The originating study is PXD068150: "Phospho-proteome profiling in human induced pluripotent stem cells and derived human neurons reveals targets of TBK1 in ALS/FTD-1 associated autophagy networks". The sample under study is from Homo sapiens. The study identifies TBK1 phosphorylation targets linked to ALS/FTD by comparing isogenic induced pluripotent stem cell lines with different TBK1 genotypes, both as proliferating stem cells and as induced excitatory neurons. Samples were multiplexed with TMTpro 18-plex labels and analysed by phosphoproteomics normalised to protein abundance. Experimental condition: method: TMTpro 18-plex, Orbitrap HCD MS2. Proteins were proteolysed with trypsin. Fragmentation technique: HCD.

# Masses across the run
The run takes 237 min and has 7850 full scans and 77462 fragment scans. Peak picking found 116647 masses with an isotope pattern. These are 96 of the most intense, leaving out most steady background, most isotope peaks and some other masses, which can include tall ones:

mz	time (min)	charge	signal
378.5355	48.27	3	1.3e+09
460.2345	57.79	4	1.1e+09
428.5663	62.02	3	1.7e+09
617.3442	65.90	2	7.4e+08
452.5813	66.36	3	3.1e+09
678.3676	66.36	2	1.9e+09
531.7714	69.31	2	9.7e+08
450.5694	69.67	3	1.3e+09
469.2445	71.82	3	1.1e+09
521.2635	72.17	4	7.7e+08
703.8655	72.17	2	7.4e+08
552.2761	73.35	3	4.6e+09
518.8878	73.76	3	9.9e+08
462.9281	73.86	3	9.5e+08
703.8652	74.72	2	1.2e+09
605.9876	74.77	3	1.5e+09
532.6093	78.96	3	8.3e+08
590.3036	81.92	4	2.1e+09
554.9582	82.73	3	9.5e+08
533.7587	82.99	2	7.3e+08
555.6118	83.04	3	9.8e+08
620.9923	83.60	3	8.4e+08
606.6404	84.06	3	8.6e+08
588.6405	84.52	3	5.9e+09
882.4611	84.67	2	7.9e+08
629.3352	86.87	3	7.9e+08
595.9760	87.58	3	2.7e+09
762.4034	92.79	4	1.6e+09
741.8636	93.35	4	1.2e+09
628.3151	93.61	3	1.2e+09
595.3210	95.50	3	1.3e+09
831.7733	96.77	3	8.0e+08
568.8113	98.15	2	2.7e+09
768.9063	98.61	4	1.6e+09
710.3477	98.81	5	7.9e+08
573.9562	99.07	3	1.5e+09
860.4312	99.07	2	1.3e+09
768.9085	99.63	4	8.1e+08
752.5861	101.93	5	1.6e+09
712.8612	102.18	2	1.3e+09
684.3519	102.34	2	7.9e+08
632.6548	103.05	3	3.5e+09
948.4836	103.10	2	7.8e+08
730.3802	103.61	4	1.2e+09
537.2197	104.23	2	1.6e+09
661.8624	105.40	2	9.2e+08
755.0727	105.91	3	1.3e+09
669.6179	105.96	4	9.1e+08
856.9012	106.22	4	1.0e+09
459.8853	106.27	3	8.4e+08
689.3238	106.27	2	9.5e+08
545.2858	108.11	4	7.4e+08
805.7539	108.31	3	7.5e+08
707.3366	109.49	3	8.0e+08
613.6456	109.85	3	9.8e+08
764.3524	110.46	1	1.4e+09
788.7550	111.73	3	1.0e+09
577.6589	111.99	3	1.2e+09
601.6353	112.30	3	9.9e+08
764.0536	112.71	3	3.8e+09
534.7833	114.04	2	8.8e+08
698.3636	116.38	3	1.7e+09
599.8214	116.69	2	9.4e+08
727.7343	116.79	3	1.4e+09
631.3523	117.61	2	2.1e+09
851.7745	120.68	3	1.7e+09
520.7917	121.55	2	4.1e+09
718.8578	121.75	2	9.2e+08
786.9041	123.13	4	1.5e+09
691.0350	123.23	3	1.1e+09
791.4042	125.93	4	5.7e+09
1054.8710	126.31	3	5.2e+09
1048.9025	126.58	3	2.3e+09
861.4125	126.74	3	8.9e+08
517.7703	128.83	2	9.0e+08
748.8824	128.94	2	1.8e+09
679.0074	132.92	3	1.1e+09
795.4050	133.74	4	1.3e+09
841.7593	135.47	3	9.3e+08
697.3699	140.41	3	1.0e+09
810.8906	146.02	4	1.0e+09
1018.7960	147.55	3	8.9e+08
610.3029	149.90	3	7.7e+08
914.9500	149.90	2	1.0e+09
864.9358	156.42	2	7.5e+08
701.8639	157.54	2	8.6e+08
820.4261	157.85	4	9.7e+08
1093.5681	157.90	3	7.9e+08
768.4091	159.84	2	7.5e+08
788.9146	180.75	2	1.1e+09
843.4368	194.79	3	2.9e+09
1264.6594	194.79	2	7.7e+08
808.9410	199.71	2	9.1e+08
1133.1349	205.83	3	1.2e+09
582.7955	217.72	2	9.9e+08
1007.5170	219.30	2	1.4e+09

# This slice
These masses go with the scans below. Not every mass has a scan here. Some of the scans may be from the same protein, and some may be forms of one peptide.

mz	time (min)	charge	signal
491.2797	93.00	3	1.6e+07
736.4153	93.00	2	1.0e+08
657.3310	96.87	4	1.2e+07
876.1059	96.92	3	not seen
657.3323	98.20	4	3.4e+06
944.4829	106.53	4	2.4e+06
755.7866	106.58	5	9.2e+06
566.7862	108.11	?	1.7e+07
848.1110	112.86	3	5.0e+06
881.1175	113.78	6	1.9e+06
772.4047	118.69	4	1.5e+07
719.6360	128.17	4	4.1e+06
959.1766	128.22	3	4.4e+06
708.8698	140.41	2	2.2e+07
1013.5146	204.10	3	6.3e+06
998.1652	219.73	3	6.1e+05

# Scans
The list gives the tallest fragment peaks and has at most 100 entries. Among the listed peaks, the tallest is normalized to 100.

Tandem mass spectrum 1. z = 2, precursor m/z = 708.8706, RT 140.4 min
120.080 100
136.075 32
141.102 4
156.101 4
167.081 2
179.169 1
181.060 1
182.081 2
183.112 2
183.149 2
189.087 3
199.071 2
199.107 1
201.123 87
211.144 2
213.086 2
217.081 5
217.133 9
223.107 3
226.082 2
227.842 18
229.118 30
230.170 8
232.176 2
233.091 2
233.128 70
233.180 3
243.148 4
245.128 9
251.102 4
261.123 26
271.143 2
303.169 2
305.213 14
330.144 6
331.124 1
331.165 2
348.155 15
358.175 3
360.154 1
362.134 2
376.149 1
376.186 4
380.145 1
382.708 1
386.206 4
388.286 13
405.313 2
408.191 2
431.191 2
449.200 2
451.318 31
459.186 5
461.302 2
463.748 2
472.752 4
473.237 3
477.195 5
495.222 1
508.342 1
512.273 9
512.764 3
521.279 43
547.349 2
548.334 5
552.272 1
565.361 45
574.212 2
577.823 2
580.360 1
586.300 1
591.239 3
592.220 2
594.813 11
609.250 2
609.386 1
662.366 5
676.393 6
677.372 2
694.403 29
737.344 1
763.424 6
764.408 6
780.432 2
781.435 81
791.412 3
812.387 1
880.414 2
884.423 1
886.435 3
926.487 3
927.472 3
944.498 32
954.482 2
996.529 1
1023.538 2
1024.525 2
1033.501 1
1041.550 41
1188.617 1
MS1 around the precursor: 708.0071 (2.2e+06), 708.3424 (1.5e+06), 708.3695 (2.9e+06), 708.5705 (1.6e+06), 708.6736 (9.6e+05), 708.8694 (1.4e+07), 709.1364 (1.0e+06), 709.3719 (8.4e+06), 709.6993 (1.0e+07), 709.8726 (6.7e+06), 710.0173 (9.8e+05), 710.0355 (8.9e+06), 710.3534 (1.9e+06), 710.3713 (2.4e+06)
Ranked matches:
- DIFPYSENK(+304.21) - 99%
Peaks accounted for: {"451.318": "y1 +K(+304.21)", "565.361": "y2 +N", "694.403": "y3 +E", "781.435": "y4 +S", "944.498": "y5 +Y", "472.752": "y5++", "1041.550": "y6 +P", "521.279": "y6++", "1188.617": "y7 +F", "594.813": "y7++", "229.118": "b2 +DI", "376.186": "b3 +F", "473.237": "b4 +P", "547.349": "y2-H2O", "548.334": "y2-NH3", "676.393": "y3-H2O", "677.372": "y3-NH3", "763.424": "y4-H2O", "764.408": "y4-NH3", "382.708": "y4-NH3++", "926.487": "y5-H2O", "927.472": "y5-NH3", "463.748": "y5-H2O++", "1023.538": "y6-H2O", "1024.525": "y6-NH3", "512.273": "y6-H2O++", "512.764": "y6-NH3++", "586.300": "y7-NH3++", "358.175": "b3-H2O", "201.123": "a2", "189.087": "int(SE-CO)", "199.071": "int(SE-H2O)", "217.081": "int(SE)", "217.133": "int(FP-CO)", "223.107": "int(YS-CO)", "233.091": "int(YS-H2O)", "233.128": "int(PY-CO)", "245.128": "int(FP)", "251.102": "int(YS)", "261.123": "int(PY)", "330.144": "int(PYS-H2O)", "331.124": "int(SEN)", "348.155": "int(PYS)", "362.134": "int(YSE-H2O)", "380.145": "int(YSE)", "408.191": "int(FPY)", "477.195": "int(PYSE)", "495.222": "int(FPYS)", "591.239": "int(PYSEN)", "120.080": "imm F", "136.075": "imm Y", "305.213": "cleaved tag"}

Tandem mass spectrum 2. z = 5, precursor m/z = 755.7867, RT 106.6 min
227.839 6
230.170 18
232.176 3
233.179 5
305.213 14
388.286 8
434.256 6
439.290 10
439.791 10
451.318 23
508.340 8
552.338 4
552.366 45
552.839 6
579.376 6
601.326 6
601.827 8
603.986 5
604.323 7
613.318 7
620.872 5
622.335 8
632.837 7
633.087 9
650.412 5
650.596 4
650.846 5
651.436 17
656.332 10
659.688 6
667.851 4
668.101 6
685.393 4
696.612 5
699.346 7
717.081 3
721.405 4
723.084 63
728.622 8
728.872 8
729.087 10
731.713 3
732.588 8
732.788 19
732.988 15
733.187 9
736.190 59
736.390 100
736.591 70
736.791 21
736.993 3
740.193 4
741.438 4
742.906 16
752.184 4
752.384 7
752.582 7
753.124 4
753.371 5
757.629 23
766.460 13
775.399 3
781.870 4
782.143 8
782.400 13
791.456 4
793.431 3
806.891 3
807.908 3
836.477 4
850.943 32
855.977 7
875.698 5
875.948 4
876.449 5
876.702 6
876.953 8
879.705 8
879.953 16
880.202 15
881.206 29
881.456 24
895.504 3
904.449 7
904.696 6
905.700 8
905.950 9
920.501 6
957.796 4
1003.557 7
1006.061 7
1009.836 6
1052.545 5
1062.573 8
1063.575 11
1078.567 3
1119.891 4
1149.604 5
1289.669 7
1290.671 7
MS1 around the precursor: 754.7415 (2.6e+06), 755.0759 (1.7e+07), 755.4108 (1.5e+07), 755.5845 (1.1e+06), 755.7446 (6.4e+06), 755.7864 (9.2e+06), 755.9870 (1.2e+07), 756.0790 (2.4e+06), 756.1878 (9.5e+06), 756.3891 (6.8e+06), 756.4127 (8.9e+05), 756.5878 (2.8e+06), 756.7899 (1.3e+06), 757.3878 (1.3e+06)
Ranked matches:
- (+304.21)-ETSVSK(+304.21)EDTDHEEK(+304.21)AS(+79.97)NEDVTK(+304.21) - 99%
Peaks accounted for: {"451.318": "y1 +K(+304.21)", "552.366": "y2 +T", "651.436": "y3 +V", "766.460": "y4 +D", "895.504": "y5 +E", "434.256": "b1 +(+304.21)-E", "622.335": "b3 +TS", "721.405": "b4 +V", "620.872": "b6++ +SK(+304.21)", "685.393": "b7++ +E", "742.906": "b8++ +D", "793.431": "b9++ +T", "850.943": "b10++ +D", "613.318": "b11+++ +H", "656.332": "b12+++ +E", "699.346": "b13+++ +E", "1078.567": "y7-H3PO4", "1149.604": "y8-H3PO4", "791.456": "y9-H3PO4++", "855.977": "y10-H3PO4++", "920.501": "y11-H3PO4++", "604.323": "b3-H2O", "736.190": "precursor-H3PO4^5", "752.184": "precursor-H2O^5", "752.384": "precursor-NH3^5", "305.213": "cleaved tag", "736.390": "precursor-H3PO4^5 isotope", "736.591": "precursor-H3PO4^5 2nd isotope", "736.791": "precursor-H3PO4^5 3rd isotope", "752.582": "precursor-NH3^5 isotope"}

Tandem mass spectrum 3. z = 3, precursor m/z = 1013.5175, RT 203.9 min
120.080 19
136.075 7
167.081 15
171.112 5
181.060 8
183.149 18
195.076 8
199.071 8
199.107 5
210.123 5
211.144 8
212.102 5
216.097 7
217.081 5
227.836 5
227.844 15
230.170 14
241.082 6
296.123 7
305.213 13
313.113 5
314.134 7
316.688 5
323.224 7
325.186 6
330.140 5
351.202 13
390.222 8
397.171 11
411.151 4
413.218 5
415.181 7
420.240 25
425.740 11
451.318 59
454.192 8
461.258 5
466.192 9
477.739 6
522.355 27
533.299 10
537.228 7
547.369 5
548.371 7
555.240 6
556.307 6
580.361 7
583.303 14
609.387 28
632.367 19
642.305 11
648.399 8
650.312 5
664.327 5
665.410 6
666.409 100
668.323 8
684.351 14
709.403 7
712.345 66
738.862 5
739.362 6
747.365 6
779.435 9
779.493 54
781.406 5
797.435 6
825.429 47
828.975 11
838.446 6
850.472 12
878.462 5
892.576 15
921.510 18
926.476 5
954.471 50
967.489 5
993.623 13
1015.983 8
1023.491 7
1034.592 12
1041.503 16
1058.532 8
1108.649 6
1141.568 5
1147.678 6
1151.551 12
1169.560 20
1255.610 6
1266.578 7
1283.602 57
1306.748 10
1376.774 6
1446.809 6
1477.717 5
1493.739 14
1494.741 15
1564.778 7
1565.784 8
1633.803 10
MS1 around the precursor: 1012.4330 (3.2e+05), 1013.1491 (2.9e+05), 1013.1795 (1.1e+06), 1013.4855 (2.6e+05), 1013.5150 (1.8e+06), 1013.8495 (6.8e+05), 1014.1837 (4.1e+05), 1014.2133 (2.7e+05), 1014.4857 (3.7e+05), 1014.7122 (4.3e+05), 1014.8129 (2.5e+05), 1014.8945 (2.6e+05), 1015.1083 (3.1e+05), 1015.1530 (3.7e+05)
Ranked matches: no peptide assigned

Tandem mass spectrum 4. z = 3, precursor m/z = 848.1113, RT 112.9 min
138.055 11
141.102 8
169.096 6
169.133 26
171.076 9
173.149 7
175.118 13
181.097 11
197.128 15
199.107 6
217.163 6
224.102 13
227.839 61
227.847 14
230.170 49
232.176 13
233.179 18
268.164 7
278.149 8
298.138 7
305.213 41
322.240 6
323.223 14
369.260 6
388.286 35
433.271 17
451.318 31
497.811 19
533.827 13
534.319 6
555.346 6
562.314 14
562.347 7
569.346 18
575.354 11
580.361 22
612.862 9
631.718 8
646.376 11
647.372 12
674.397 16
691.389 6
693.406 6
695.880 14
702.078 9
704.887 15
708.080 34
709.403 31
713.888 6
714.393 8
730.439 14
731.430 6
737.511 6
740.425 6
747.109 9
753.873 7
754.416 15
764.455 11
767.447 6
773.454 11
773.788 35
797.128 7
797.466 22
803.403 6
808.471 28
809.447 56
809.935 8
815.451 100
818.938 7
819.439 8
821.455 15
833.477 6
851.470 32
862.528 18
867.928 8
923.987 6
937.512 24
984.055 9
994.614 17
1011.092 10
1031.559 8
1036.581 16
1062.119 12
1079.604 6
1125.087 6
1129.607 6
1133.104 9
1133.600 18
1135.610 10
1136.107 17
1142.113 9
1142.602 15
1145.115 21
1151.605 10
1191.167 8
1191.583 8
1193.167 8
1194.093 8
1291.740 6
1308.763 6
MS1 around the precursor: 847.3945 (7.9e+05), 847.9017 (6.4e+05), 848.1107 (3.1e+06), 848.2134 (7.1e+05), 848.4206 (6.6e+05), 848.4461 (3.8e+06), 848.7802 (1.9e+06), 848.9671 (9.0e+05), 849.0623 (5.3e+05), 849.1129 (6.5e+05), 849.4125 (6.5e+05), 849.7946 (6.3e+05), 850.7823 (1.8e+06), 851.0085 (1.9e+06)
Ranked matches:
- (+304.21)-K(+304.21)QSNASS(+79.97)DVEVEEK(+304.21) - 90%
- (+304.21)-K(+304.21)QSNAS(+79.97)SDVEVEEK(+304.21) - 5%
Fragments explained for the leading candidate: {"451.318": "y1 +K(+304.21)", "580.361": "y2 +E", "709.403": "y3 +E", "808.471": "y4 +V", "937.512": "y5 +E", "1036.581": "y6 +V", "1151.605": "y7 +D", "737.511": "b1 +(+304.21)-K(+304.21)", "369.260": "b1++", "533.827": "b4++ +QSN", "569.346": "b5++ +A", "612.862": "b6++ +S", "753.873": "b8++ +S(+79.97)D", "803.403": "b9++ +V", "867.928": "b10++ +E", "562.347": "y2-H2O", "691.389": "y3-H2O", "1133.600": "y7-H2O", "647.372": "b7-H3PO4++", "704.887": "b8-H3PO4++", "754.416": "b9-H3PO4++", "818.938": "b10-H3PO4++", "815.451": "precursor-H3PO4+++", "305.213": "cleaved tag", "819.439": "b10-H3PO4++ isotope"}

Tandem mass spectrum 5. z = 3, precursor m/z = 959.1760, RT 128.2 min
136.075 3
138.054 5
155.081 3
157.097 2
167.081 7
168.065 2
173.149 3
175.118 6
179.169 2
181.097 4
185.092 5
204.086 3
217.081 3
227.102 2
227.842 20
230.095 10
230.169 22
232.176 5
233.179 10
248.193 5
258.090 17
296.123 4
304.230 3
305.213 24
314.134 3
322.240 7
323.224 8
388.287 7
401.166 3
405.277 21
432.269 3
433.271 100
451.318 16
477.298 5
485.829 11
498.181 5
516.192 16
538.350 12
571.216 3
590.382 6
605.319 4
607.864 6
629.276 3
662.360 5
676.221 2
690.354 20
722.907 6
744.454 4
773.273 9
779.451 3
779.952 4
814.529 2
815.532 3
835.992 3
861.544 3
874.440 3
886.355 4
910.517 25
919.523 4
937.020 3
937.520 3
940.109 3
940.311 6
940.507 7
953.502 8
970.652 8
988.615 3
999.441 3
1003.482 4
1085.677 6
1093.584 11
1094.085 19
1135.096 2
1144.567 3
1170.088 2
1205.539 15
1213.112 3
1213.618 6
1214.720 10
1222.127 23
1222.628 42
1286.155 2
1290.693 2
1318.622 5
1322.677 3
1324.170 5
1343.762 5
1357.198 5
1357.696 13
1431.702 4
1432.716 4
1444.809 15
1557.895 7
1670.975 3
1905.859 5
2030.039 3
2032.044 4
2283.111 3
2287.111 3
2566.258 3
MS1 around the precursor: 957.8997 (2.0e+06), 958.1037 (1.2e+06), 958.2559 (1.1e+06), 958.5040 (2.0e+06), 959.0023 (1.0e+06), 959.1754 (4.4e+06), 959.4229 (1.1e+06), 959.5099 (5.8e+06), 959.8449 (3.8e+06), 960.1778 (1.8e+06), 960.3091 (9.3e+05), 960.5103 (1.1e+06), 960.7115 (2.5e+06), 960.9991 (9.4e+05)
Ranked matches:
- (+304.21)-QPC(+57.02)PSESDIITEEDK(+304.21)SK(+304.21) - 99%
Peaks accounted for: {"451.318": "y1 +K(+304.21)", "538.350": "y2 +S", "970.652": "y3 +K(+304.21)", "485.829": "y3++", "1085.677": "y4 +D", "1214.720": "y5 +E", "607.864": "y5++", "1343.762": "y6 +E", "1444.809": "y7 +T", "722.907": "y7++", "1557.895": "y8 +I", "779.451": "y8++", "1670.975": "y9 +I", "835.992": "y9++", "937.020": "y11++ +SD", "1093.584": "y14++ +PSE", "1222.127": "y16++ +PC(+57.02)", "433.271": "b1 +(+304.21)-Q", "690.354": "b3 +PC(+57.02)", "874.440": "b5 +PS", "1003.482": "b6 +E", "1205.539": "b8 +SD", "1318.622": "b9 +I", "1431.702": "b10 +I", "1905.859": "b14", "1213.112": "b16++ +K(+304.21)S", "1213.618": "y16-NH3++", "405.277": "a1", "662.360": "a3", "953.502": "precursor-NH3+++", "157.097": "int(PS-CO)", "167.081": "int(PS-H2O)", "185.092": "int(PS)", "217.081": "int(SE)", "230.095": "int(PC(+57.02)-CO)", "258.090": "int(PC(+57.02))", "296.123": "int(PSE-H2O)", "314.134": "int(PSE)", "401.166": "int(PSES)", "516.192": "int(PSESD)", "571.216": "int(PC(+57.02)PSE)", "629.276": "int(PSESDI)", "305.213": "cleaved tag", "779.952": "y8++ isotope", "937.520": "y11++ isotope", "1094.085": "y14++ isotope", "1222.628": "y16++ isotope", "1432.716": "b10 isotope"}

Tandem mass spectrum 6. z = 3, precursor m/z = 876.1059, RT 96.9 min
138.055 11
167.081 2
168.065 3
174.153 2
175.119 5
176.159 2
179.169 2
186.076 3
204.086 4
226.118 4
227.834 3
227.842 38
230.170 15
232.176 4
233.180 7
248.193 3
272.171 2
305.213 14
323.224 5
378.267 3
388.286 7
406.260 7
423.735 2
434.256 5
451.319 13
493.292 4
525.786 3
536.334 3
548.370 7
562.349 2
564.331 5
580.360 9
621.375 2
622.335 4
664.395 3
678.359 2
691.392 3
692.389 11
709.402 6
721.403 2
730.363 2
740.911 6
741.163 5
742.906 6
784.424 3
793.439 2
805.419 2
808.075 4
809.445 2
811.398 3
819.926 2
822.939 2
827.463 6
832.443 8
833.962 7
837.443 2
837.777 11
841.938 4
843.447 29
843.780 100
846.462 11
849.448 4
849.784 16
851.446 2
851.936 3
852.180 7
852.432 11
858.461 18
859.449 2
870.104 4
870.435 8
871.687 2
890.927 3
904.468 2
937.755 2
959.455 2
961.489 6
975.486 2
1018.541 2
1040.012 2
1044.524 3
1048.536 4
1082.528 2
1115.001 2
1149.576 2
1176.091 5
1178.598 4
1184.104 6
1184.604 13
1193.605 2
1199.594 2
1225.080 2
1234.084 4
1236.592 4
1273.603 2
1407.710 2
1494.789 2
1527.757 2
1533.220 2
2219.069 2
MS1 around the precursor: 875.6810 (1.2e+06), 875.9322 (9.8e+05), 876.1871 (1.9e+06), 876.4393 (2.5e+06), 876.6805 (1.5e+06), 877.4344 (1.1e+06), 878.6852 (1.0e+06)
Against scan 2, the neutral mass is about 1148.60 Da lighter. The peaks in common include scan 2's b1, b3, b4, b8++ and y1.
Ranked matches:
- (+304.21)-ETSVSK(+304.21)EDT(+79.97)DHEEK(+304.21) - 95%
Peaks accounted for: {"451.319": "y1 +K(+304.21)", "580.360": "y2 +E", "709.402": "y3 +E", "846.462": "y4 +H", "423.735": "y4++", "961.489": "y5 +D", "434.256": "b1 +(+304.21)-E", "622.335": "b3 +TS", "721.403": "b4 +V", "742.906": "b8++", "890.927": "b10++ +T(+79.97)D", "959.455": "b11++ +H", "562.349": "y2-H2O", "691.392": "y3-H2O", "1044.524": "y6-H3PO4", "904.468": "y10-H3PO4++", "784.424": "b9-H3PO4++", "841.938": "b10-H3PO4++", "406.260": "a1", "843.447": "precursor-H3PO4+++", "870.104": "precursor-H2O+++", "870.435": "precursor-NH3+++", "305.213": "cleaved tag"}

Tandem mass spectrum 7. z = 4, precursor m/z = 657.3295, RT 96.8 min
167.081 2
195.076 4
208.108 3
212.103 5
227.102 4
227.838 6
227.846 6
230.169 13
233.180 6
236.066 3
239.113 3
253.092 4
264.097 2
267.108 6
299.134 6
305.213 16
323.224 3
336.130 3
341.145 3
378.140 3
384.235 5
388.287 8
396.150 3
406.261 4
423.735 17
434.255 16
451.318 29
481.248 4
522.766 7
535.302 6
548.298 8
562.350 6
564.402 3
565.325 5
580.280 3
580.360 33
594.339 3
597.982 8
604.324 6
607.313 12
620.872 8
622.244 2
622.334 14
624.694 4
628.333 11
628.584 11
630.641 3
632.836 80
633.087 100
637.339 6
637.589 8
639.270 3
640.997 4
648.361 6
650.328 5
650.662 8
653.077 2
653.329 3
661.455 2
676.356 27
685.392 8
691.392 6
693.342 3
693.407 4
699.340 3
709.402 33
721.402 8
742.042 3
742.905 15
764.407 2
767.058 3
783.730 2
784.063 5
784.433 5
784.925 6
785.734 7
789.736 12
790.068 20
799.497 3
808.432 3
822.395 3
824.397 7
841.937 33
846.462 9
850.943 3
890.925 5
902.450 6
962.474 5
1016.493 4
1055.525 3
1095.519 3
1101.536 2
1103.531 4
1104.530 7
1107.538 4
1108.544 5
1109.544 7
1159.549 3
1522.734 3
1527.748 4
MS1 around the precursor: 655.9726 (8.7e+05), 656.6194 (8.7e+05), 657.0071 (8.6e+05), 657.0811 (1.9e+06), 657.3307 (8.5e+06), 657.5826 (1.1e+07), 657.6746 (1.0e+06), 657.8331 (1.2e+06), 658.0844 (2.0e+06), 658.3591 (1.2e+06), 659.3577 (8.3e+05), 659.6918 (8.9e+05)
The same neutral mass as scan 6, in a different charge state and at about the same time. Recurring here: that scan's b4, b8++, b10++, y1, y2, y3, y4 and y4++.
Ranked matches:
- (+304.21)-ETSVSK(+304.21)EDT(+79.97)DHEEK(+304.21) - 99%
Peaks accounted for: {"451.318": "y1 +K(+304.21)", "580.360": "y2 +E", "709.402": "y3 +E", "846.462": "y4 +H", "423.735": "y4++", "481.248": "y5++ +D", "434.255": "b1 +(+304.21)-E", "535.302": "b2 +T", "622.334": "b3 +S", "721.402": "b4 +V", "808.432": "b5 +S", "620.872": "b6++ +K(+304.21)", "685.392": "b7++ +E", "742.905": "b8++ +D", "890.925": "b10++ +T(+79.97)D", "562.350": "y2-H2O", "691.392": "y3-H2O", "522.766": "y6-H3PO4++", "1159.549": "y7-H3PO4", "580.280": "y7-H3PO4++", "604.324": "b3-H2O", "841.937": "b10-H3PO4++", "406.261": "a1", "594.339": "a3", "693.407": "a4", "632.836": "precursor-H3PO4++++", "653.077": "precursor-NH3++++", "239.113": "int(HE-CO)", "253.092": "int(DH)", "267.108": "int(HE)", "378.140": "int(HEE-H2O)", "396.150": "int(HEE)", "764.407": "int(SK(+304.21)ED)", "305.213": "cleaved tag", "633.087": "precursor-H3PO4++++ isotope", "653.329": "precursor-NH3++++ isotope"}

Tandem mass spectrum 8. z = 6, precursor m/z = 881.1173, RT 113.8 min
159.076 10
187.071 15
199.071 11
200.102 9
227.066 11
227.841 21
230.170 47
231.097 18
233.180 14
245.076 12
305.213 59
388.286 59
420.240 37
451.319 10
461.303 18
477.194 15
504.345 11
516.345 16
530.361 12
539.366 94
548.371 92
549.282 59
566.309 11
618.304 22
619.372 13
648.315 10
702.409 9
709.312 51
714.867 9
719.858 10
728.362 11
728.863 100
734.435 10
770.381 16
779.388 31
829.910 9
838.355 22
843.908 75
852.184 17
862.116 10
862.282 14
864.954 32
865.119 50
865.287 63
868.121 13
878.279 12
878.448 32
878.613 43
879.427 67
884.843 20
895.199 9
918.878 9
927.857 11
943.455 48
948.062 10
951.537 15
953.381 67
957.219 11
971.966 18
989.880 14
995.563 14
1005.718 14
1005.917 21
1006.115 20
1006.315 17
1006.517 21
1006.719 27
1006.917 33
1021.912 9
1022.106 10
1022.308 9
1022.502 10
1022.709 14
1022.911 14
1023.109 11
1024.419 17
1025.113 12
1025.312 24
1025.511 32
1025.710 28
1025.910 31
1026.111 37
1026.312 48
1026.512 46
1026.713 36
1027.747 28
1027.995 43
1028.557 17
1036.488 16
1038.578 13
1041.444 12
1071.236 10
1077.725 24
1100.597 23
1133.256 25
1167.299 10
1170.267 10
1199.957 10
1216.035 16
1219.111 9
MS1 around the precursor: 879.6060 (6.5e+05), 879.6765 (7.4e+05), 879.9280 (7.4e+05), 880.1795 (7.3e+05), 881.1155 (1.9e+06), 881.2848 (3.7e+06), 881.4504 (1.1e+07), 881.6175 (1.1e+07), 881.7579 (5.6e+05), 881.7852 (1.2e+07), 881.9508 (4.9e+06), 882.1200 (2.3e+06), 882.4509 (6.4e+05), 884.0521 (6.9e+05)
Ranked matches: no peptide assigned

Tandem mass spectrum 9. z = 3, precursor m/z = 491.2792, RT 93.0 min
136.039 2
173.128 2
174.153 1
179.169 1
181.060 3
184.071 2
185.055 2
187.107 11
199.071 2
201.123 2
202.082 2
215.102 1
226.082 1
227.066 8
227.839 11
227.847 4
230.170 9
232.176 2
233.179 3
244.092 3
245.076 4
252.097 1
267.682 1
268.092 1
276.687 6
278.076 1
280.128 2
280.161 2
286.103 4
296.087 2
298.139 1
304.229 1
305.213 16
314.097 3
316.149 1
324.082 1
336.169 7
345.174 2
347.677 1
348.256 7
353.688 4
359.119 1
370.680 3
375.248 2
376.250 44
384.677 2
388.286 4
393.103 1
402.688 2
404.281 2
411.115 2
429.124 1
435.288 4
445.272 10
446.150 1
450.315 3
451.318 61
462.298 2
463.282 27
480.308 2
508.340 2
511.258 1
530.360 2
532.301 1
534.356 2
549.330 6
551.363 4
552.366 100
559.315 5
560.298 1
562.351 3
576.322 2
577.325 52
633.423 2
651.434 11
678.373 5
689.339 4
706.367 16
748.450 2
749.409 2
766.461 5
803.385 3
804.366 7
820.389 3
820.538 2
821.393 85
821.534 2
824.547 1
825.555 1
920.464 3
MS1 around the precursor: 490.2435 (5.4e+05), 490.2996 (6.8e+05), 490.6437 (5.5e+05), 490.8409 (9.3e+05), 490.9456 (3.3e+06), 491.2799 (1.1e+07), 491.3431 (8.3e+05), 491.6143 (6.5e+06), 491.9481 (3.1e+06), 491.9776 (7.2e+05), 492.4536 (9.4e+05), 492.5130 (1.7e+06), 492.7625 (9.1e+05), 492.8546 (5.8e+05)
Against scan 2, the neutral mass is about 2303.08 Da lighter. Recurring here: scan 2's y1, y2, y3 and y4.
Ranked matches:
- (+304.21)-ASNEDVTK(+304.21) - 99%
Peaks accounted for: {"451.318": "y1 +K(+304.21)", "552.366": "y2 +T", "276.687": "y2++", "651.434": "y3 +V", "766.461": "y4 +D", "376.250": "b1 +(+304.21)-A", "463.282": "b2 +S", "577.325": "b3 +N", "706.367": "b4 +E", "821.393": "b5 +D", "920.464": "b6 +V", "534.356": "y2-H2O", "267.682": "y2-H2O++", "633.423": "y3-H2O", "748.450": "y4-H2O", "445.272": "b2-H2O", "559.315": "b3-H2O", "560.298": "b3-NH3", "689.339": "b4-NH3", "803.385": "b5-H2O", "804.366": "b5-NH3", "348.256": "a1", "435.288": "a2", "549.330": "a3", "678.373": "a4", "173.128": "int(VT-CO)", "184.071": "int(SN-H2O)", "187.107": "int(DV-CO)", "201.123": "int(VT)", "202.082": "int(SN)", "215.102": "int(DV)", "226.082": "int(NE-H2O)", "227.066": "int(ED-H2O)", "244.092": "int(NE)", "245.076": "int(ED)", "298.139": "int(DVT-H2O)", "316.149": "int(DVT)", "359.119": "int(NED)", "446.150": "int(SNED)", "305.213": "cleaved tag"}

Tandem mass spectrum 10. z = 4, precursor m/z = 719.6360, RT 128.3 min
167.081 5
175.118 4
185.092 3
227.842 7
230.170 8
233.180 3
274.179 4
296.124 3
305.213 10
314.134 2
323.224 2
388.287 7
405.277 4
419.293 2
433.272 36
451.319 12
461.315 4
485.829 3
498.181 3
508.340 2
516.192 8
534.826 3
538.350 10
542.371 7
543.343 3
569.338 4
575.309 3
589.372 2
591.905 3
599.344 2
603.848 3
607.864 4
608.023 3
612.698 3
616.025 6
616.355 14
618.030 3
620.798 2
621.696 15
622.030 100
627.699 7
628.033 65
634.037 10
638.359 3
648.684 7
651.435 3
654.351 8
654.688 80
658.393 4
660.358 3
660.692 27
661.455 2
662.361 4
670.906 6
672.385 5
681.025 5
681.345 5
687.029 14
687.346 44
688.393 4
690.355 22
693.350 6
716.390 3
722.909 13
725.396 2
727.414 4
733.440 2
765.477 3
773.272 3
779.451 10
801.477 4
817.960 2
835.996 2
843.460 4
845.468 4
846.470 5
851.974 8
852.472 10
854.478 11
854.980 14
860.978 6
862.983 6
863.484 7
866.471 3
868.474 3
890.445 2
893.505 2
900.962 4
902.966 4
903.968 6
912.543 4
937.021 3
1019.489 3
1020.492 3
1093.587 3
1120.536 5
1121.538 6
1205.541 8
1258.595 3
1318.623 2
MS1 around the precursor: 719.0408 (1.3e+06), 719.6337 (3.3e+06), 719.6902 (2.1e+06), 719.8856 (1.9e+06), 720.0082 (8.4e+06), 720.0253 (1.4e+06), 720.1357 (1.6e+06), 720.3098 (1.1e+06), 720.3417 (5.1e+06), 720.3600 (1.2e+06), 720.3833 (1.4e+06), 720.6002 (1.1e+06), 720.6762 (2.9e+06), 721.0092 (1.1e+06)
Same neutral mass as scan 5, in a different charge state and at about the same time. The peaks in common include that scan's y2, y3++, y5++, y7++, y8++, y9++, y11++ and y14++.
Ranked matches:
- (+304.21)-QPC(+57.02)PSESDIITEEDK(+304.21)SK(+304.21) - 99%
Peaks accounted for: {"451.319": "y1 +K(+304.21)", "538.350": "y2 +S", "485.829": "y3++ +K(+304.21)", "543.343": "y4++ +D", "607.864": "y5++ +E", "672.385": "y6++ +E", "722.909": "y7++ +T", "779.451": "y8++ +I", "835.996": "y9++ +I", "893.505": "y10++ +D", "937.021": "y11++ +S", "1093.587": "y14++ +PSE", "433.272": "b1 +(+304.21)-Q", "690.355": "b3 +PC(+57.02)", "1205.541": "b8", "1318.623": "b9 +I", "534.826": "y4-NH3++", "405.277": "a1", "662.361": "a3", "305.213": "cleaved tag"}

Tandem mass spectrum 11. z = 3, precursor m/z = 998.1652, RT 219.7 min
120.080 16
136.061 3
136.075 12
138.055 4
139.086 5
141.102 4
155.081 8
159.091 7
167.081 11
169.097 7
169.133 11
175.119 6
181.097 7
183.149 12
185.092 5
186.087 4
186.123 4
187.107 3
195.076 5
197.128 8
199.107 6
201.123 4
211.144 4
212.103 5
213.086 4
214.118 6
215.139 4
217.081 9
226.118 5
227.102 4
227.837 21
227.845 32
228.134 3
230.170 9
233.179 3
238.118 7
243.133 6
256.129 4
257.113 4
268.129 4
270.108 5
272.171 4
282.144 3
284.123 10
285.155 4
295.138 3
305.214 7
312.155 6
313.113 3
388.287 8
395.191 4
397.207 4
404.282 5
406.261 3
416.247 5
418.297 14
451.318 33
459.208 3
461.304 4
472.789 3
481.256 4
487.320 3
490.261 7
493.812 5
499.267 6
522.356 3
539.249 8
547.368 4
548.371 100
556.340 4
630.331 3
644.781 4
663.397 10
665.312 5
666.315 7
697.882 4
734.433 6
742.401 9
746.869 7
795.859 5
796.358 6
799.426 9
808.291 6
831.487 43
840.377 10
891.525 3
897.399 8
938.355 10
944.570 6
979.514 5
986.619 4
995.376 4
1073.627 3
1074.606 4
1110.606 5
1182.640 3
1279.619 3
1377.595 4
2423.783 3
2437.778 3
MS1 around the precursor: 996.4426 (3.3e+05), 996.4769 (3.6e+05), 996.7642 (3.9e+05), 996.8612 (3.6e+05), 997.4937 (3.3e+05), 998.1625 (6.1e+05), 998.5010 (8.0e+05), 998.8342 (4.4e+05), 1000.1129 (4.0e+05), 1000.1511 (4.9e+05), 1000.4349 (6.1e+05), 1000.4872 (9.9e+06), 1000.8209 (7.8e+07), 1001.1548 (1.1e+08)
Ranked matches:
- (+304.21)-LS(+79.97)S(+79.97)GEGPTLANVSELELPADPK(+304.21) - 99%
Peaks accounted for: {"451.318": "y1 +K(+304.21)", "548.371": "y2 +P", "663.397": "y3 +D", "734.433": "y4 +A", "831.487": "y5 +P", "416.247": "y5++", "944.570": "y6 +L", "472.789": "y6++", "418.297": "b1 +(+304.21)-L", "938.355": "b5", "995.376": "b6 +G", "1377.595": "b10", "487.320": "b2-H3PO4", "840.377": "b5-H3PO4", "897.399": "b6-H3PO4", "1279.619": "b10-H3PO4", "238.118": "int(GPT-H2O)", "256.129": "int(GPT)", "284.123": "int(EGP)", "285.155": "int(ANV)", "397.207": "int(LPAD)", "459.208": "int(SELE)", "305.214": "cleaved tag"}

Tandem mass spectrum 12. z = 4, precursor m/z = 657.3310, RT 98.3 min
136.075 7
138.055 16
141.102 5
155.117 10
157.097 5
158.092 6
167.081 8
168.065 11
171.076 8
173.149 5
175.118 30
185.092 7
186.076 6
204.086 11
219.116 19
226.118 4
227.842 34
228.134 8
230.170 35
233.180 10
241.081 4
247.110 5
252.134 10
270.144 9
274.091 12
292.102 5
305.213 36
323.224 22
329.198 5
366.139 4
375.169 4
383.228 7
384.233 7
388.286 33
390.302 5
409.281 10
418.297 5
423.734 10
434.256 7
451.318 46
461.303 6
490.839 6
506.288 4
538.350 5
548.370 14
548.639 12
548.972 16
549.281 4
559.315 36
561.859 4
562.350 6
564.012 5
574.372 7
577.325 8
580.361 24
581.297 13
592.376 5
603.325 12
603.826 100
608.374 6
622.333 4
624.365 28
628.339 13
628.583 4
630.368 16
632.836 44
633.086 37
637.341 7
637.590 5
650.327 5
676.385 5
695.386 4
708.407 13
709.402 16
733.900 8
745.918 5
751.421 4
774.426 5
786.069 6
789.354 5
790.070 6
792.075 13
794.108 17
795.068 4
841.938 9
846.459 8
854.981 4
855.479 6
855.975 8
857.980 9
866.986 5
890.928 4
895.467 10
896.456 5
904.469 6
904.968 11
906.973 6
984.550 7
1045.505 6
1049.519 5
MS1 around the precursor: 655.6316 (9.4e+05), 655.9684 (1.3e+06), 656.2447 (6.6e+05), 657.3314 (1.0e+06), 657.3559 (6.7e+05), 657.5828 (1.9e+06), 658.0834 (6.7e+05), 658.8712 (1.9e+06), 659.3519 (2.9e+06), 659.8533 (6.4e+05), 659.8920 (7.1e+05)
Ranked matches:
- (+304.21)-ETSVS(+79.97)K(+304.21)EDTDHEEK(+304.21) - 40%
- (+304.21)-ETS(+79.97)VSK(+304.21)EDTDHEEK(+304.21) - 30%
- (+304.21)-ET(+79.97)SVSK(+304.21)EDTDHEEK(+304.21) - 25%
Fragments explained for the leading candidate: {"451.318": "y1 +K(+304.21)", "580.361": "y2 +E", "709.402": "y3 +E", "846.459": "y4 +H", "423.734": "y4++", "434.256": "b1 +(+304.21)-E", "622.333": "b3 +TS", "890.928": "b10++", "562.350": "y2-H2O", "1045.505": "y6-NH3", "904.469": "y10-H3PO4++", "676.385": "b7-H3PO4++", "733.900": "b8-H3PO4++", "841.938": "b10-H3PO4++", "632.836": "precursor-H3PO4++++", "305.213": "cleaved tag", "633.086": "precursor-H3PO4++++ isotope", "904.968": "y10-H3PO4++ isotope"}

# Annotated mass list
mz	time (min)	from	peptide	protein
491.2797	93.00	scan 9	(+304.21)-ASNEDVTK(+304.21)	PSIP1
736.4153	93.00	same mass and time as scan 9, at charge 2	(+304.21)-ASNEDVTK(+304.21)	PSIP1
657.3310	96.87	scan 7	(+304.21)-ETSVSK(+304.21)EDT(+79.97)DHEEK(+304.21)	PSIP1
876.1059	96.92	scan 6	(+304.21)-ETSVSK(+304.21)EDT(+79.97)DHEEK(+304.21)	PSIP1
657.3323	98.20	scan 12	(+304.21)-ETSVS(+79.97)K(+304.21)EDTDHEEK(+304.21) (site uncertain)	PSIP1
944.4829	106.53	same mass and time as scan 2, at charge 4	(+304.21)-ETSVSK(+304.21)EDTDHEEK(+304.21)AS(+79.97)NEDVTK(+304.21)	PSIP1
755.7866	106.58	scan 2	(+304.21)-ETSVSK(+304.21)EDTDHEEK(+304.21)AS(+79.97)NEDVTK(+304.21)	PSIP1
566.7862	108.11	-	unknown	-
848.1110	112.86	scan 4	(+304.21)-K(+304.21)QSNASS(+79.97)DVEVEEK(+304.21) (site uncertain)	PSIP1
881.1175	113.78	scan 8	unknown	-
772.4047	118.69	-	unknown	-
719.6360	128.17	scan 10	(+304.21)-QPC(+57.02)PSESDIITEEDK(+304.21)SK(+304.21)	PSIP1
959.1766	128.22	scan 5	(+304.21)-QPC(+57.02)PSESDIITEEDK(+304.21)SK(+304.21)	PSIP1
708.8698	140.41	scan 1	DIFPYSENK(+304.21)	PSIP1
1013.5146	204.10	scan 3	unknown	-
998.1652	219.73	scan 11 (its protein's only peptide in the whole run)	(+304.21)-LS(+79.97)S(+79.97)GEGPTLANVSELELPADPK(+304.21)	FGFR3 (rests on one peptide)

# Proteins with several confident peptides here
- Scans 1, 2, 4, 5, 6, 7, 9, 10 and 12: 6 peptides of PC4 and SFRS1-interacting protein (PSIP1, O75475). These scans cover residues 57-65, 100-135 and 202-218 of its 530 residues.